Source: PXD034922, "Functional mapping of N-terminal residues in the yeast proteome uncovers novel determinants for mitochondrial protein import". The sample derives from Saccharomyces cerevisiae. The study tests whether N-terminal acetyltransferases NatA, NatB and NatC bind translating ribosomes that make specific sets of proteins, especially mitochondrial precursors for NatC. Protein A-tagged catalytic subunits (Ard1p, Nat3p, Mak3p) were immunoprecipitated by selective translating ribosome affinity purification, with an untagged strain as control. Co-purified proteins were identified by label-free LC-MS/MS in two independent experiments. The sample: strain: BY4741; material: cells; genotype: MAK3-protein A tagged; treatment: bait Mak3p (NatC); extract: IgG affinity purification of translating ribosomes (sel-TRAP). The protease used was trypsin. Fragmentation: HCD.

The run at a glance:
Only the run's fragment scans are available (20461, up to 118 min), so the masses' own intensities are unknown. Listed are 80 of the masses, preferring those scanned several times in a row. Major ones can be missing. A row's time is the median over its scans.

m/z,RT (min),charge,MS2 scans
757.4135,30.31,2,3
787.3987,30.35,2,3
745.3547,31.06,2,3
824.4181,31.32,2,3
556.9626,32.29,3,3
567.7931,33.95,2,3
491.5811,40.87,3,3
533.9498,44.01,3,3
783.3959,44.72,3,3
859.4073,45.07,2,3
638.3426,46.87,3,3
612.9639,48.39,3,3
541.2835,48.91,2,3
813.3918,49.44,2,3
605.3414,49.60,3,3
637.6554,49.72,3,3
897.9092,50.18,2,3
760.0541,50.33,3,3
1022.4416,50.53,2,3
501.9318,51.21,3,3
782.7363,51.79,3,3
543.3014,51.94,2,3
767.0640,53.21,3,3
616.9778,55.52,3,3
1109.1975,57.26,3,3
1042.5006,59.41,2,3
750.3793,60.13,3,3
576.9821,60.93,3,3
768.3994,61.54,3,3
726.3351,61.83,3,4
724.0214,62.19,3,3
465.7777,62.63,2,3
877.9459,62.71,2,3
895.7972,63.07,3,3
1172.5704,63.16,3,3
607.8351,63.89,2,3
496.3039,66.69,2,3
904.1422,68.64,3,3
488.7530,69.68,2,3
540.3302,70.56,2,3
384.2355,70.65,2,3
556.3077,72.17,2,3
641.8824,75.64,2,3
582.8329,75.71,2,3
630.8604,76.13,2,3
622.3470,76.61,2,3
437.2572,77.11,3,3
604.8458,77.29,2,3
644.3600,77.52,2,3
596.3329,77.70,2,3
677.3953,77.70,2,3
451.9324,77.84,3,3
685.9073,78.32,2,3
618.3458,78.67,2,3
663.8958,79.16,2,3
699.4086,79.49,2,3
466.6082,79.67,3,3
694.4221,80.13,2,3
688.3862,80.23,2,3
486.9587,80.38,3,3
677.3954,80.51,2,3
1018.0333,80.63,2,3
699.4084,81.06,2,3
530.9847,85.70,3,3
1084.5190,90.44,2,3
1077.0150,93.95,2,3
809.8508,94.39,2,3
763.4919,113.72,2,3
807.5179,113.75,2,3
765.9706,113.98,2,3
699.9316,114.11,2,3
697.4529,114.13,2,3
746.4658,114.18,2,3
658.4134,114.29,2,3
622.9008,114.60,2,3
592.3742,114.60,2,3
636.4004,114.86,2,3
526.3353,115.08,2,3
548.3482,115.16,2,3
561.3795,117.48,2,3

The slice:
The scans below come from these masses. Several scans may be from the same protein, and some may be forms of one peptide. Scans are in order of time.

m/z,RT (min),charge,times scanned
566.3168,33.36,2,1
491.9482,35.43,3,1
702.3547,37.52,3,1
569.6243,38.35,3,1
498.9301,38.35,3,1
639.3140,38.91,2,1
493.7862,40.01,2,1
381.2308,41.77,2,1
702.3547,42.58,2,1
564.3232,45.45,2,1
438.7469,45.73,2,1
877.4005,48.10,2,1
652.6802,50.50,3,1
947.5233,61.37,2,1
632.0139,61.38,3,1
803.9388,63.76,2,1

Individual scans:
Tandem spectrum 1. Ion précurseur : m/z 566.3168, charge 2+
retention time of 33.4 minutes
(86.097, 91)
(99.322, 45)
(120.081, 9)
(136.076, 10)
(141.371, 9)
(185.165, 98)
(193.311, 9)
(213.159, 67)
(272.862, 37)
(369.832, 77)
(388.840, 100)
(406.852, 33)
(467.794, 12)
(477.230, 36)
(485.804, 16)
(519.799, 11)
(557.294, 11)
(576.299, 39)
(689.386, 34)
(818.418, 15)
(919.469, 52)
Explained peaks:
- y5, 477.230
- y6, 576.299
- y7, 689.386
- y8, 818.418
- y9, 919.469
- b2, 213.159
- a2, 185.165
- L/I immonium, 86.097
Suggested sequence: VLTELVGTGDK
Confidence in the match: very high
Other contenders: none
Protein: Nonsense-mediated mRNA decay protein 3 (UPF3, P48412)

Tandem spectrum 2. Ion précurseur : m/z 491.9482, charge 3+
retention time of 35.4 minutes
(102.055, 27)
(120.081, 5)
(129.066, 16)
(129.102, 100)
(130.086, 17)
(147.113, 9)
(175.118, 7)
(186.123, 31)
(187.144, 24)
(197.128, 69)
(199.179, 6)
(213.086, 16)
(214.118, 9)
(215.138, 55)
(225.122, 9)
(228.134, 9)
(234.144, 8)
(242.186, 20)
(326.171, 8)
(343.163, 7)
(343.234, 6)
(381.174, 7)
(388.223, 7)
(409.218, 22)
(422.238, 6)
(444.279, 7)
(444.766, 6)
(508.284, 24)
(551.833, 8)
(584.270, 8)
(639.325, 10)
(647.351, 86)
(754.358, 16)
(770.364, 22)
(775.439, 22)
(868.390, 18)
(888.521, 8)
Explained peaks:
- y1, 147.113
- y3, 422.238
- y5, 647.351
- y6, 775.439
- y6++, 388.223
- y7, 888.521
- y7++, 444.766
- y9++, 551.833
- y1-H2O, 129.102
- y1-NH3, 130.086
- b2-H2O, 225.122
- a1, 102.055
- a2, 215.138
- F immonium, 120.081
Suggested sequence: EIETIIKPQFQK
Confidence in the match: very high
Other contenders: none
Protein: DNA primase large subunit (PRI2, P20457)

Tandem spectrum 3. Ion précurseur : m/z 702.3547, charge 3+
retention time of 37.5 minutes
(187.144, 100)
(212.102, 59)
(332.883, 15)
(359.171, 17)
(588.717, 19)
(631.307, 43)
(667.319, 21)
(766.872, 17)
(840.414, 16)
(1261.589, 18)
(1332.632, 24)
Explained peaks:
- y12, 1261.589
- y12++, 631.307
- y13, 1332.632
- y15++, 766.872
- y16++, 840.414
- a2, 187.144
- int(PN), 212.102
- int(PNF), 359.171
Suggested sequence: TLPNFSIASGSTHSTIETNK
Confidence in the match: low
Other contenders: none
Protein: Protein STU2 (STU2, P46675), if the peptide is right

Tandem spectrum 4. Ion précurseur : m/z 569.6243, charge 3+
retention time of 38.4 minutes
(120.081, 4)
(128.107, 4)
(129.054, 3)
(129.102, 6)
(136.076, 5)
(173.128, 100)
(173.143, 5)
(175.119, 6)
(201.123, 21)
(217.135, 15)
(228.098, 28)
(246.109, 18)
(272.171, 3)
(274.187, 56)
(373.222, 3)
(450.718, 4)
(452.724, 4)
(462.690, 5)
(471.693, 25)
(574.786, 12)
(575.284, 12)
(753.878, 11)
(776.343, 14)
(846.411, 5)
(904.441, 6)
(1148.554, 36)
Explained peaks:
- y1, 175.119
- y2, 274.187
- y6, 776.343
- y7, 904.441
- y7++, 452.724
- y9, 1148.554
- y9++, 574.786
- y13++, 753.878
- b2, 201.123
- a2, 173.128
- int(SSA-H2O), 228.098
- int(SSA), 246.109
- int(PFK), 373.222
- F immonium, 120.081
- y9++ isotope, 575.284
Suggested sequence: SLSSALPFKEEEDVR
Confidence in the match: high
Other contenders: none
Protein: Protein STU2 (STU2, P46675)

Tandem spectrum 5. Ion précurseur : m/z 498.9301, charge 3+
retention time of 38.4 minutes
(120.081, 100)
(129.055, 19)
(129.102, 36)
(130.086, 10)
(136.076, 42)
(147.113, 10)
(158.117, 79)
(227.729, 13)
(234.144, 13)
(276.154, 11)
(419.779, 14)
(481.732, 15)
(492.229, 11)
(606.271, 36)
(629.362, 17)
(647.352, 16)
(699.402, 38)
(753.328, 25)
Explained peaks:
- y1, 147.113
- y2, 276.154
- y4, 492.229
- y5, 606.271
- b6, 629.362
- y1-H2O, 129.102
- y1-NH3, 130.086
- F immonium, 120.081
Suggested sequence: KVNLSSLFNSEEK
Confidence in the match: very high
Other contenders: none
Protein: WD repeat-containing protein JIP5 (JIP5, Q06214)

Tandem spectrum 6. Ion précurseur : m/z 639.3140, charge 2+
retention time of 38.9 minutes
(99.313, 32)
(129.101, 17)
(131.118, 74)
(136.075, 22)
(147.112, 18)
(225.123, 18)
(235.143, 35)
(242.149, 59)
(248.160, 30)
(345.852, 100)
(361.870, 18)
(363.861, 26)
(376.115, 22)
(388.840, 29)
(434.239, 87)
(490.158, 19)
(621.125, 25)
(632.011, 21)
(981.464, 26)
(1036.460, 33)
Explained peaks:
- y1, 147.112
- y2, 248.160
- y3, 434.239
- y8, 1036.460
- b2, 242.149
- y1-H2O, 129.101
- b2-NH3, 225.123
- int(DEM), 376.115
- int(NDEM), 490.158
Suggested sequence: LQNDEMIWTK
Confidence in the match: high
Other contenders: none
Protein: Protein STU2 (STU2, P46675)

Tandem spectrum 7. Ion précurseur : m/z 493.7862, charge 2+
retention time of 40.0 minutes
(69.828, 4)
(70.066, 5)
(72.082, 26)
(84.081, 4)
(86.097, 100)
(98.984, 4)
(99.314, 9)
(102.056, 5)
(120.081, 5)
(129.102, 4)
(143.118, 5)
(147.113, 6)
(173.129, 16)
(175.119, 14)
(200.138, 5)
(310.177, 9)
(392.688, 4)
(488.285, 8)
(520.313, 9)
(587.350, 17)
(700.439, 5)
Explained peaks: no ion series assigned
Suggested sequence: unidentified

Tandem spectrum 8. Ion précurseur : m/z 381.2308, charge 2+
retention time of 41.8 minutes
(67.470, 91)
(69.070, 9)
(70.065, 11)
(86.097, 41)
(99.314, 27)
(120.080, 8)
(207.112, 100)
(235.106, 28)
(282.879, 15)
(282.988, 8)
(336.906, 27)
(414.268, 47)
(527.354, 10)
Explained peaks:
- y4, 414.268
- y5, 527.354
- b2, 235.106
- a2, 207.112
- P immonium, 70.065
- L/I immonium, 86.097
- F immonium, 120.080
Suggested sequence: SFLPGLK
Confidence in the match: low
Other contenders: none
Protein: Tricalbin-3 (TCB3, Q03640), if the peptide is right

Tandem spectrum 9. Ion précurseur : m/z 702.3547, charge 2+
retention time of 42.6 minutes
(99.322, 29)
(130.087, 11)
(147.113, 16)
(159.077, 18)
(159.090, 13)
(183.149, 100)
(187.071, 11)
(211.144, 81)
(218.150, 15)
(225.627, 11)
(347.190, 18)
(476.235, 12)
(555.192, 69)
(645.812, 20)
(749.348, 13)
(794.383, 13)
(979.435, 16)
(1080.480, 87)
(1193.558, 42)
Explained peaks:
- y1, 147.113
- y2, 218.150
- y3, 347.190
- y4, 476.235
- y6, 749.348
- y8, 979.435
- y9, 1080.480
- y10, 1193.558
- y11++, 645.812
- b2, 211.144
- y1-NH3, 130.087
- a2, 183.149
- W immonium, 159.090
Suggested sequence: LPLTTESWEEAK
Confidence in the match: very high
Other contenders: none
Protein: Protein BFR2 (BFR2, Q06631)

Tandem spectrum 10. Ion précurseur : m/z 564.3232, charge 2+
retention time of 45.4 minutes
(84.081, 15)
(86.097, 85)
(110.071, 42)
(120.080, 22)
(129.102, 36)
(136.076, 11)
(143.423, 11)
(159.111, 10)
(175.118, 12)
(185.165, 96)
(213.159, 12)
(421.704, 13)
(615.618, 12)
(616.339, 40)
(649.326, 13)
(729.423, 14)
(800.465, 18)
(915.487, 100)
Explained peaks:
- y1, 175.118
- y5, 616.339
- y6, 729.423
- y7, 800.465
- y8, 915.487
- b2, 213.159
- a2, 185.165
- L/I immonium, 86.097
Suggested sequence: VLDALQLAER
Confidence in the match: very high
Other contenders: none
Protein: U3 small nucleolar RNA-associated protein 14 (UTP14, Q04500)

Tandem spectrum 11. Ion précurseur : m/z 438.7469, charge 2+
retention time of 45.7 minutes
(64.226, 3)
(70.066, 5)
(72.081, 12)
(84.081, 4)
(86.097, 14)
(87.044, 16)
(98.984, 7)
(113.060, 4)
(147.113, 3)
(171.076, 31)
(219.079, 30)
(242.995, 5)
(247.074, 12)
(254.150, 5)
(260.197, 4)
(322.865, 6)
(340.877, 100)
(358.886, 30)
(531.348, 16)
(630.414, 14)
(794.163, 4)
Explained peaks:
- y1, 147.113
- y2, 260.197
- y5, 531.348
- y6, 630.414
- b2, 247.074
- a2, 219.079
- V immonium, 72.081
- K-NH3 immonium, 84.081
- L/I immonium, 86.097
Suggested sequence: DMVGTLLK
Confidence in the match: very high
Other contenders: none
Protein: U3 small nucleolar RNA-associated protein 20 (UTP20, P35194)

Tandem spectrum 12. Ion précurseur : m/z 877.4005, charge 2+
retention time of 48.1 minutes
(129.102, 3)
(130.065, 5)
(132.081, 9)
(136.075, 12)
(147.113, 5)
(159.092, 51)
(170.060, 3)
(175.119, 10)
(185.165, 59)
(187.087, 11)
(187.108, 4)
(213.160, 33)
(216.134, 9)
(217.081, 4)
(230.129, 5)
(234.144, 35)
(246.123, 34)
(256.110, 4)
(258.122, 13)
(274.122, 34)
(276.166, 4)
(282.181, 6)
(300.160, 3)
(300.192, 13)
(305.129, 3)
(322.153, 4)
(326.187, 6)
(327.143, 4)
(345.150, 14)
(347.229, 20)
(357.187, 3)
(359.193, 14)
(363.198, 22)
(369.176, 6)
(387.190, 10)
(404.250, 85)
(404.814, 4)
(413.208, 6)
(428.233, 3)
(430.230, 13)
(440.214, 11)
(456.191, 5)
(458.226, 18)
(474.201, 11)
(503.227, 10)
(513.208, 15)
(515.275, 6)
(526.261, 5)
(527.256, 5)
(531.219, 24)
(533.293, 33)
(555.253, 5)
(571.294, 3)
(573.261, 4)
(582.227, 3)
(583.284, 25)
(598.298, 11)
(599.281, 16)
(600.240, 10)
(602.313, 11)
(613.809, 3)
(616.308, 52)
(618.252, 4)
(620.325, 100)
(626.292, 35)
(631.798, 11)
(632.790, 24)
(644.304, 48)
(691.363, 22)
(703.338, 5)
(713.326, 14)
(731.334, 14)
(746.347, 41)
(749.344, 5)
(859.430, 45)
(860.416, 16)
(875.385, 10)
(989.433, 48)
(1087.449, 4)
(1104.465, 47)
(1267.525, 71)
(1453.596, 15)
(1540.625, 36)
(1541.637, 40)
Explained peaks: no ion series assigned
Suggested sequence: unknown

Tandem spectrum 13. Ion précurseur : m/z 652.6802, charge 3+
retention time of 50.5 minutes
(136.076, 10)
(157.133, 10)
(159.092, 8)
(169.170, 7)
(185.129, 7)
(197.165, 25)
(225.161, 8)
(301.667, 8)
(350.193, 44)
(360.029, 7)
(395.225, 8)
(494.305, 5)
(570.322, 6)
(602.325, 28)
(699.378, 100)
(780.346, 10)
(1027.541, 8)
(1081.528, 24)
Explained peaks:
- y6, 602.325
- y6++, 301.667
- y7, 699.378
- y7++, 350.193
- b2, 185.129
- b6, 570.322
- b10, 1027.541
- a2, 157.133
Suggested sequence: ALLSNASQLEMVPPSATAR
Confidence in the match: high
Other contenders: none
Protein: Protein NSG1 (NSG1, P38837)

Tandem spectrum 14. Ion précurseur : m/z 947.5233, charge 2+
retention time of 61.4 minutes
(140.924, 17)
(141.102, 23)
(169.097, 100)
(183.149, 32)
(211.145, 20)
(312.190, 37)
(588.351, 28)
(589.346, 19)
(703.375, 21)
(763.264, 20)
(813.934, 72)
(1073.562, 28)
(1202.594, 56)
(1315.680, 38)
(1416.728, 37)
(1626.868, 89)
Explained peaks:
- y5, 588.351
- y6, 703.375
- y9, 1073.562
- y10, 1202.594
- y11, 1315.680
- y12, 1416.728
- y14, 1626.868
- y14++, 813.934
- b2, 169.097
- a2, 141.102
- int(PL-CO), 183.149
- int(PL), 211.145
- int(PLT), 312.190
Suggested sequence: APVPLTLEEQIDNVSLR
Confidence in the match: high
Other contenders: none
Protein: HSP70 co-chaperone SNL1 (SNL1, P40548)

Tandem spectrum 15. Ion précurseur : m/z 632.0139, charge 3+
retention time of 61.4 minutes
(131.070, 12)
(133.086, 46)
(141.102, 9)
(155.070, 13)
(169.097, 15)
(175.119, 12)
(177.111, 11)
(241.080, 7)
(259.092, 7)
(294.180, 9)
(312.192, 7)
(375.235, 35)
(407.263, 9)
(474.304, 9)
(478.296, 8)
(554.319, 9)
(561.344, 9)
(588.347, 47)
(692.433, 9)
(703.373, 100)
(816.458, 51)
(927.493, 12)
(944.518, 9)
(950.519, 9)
Same neutral mass as scan 14, in a different charge state and at about the same time. The peaks in common include that scan's b2, y5 and y6.
Explained peaks:
- y1, 175.119
- y3, 375.235
- y4, 474.304
- y5, 588.347
- y6, 703.373
- y7, 816.458
- y8, 944.518
- b2, 169.097
- b7, 692.433
- b9, 950.519
- y8-NH3, 927.493
- b6-H2O, 561.344
- a2, 141.102
- int(EE-H2O), 241.080
- int(EE), 259.092
- int(PVP), 294.180
- int(PLT), 312.192
- int(PVPL), 407.263
- int(PLTLE), 554.319
Suggested sequence: APVPLTLEEQIDNVSLR
Confidence in the match: very high
Other contenders: none
Protein: HSP70 co-chaperone SNL1 (SNL1, P40548)

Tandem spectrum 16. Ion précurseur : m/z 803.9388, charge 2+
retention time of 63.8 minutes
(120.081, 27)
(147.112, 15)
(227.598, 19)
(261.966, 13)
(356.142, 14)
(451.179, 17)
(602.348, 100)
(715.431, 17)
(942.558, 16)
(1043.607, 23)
Explained peaks:
- y1, 147.112
- y6, 602.348
- y7, 715.431
- y9, 942.558
- y10, 1043.607
- b4, 451.179
- F immonium, 120.081
Suggested sequence: FSDTLTNLLPSISAK
Confidence in the match: high
Other contenders: none
Protein: mRNA-binding protein PUF2 (PUF2, Q12221)

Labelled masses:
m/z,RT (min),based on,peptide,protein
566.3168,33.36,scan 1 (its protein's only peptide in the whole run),VLTELVGTGDK,UPF3 (rests on one peptide)
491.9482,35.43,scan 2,EIETIIKPQFQK,PRI2
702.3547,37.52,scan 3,TLPNFSIASGSTHSTIETNK (uncertain),"STU2, if the peptide is right"
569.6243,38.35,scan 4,SLSSALPFKEEEDVR,STU2
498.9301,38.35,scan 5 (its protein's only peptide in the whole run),KVNLSSLFNSEEK,JIP5 (rests on one peptide)
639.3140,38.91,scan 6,LQNDEMIWTK,STU2
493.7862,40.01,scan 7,not assigned,-
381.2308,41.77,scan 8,SFLPGLK (only a guess),"TCB3, if the peptide is right"
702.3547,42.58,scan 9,LPLTTESWEEAK,BFR2
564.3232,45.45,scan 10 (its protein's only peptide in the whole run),VLDALQLAER,UTP14 (rests on one peptide)
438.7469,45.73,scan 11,DMVGTLLK,UTP20
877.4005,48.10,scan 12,not assigned,-
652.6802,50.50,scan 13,ALLSNASQLEMVPPSATAR,NSG1
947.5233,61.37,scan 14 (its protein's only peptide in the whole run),APVPLTLEEQIDNVSLR,SNL1 (rests on one peptide)
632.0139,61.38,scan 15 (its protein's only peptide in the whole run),APVPLTLEEQIDNVSLR,SNL1 (rests on one peptide)
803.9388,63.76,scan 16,FSDTLTNLLPSISAK,PUF2

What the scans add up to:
- Scans 4 and 6: 2 peptides of Protein STU2 (STU2, P46675). These scans cover residues 671-680 and 787-801 of its 888 residues. Scan 3 may belong here too.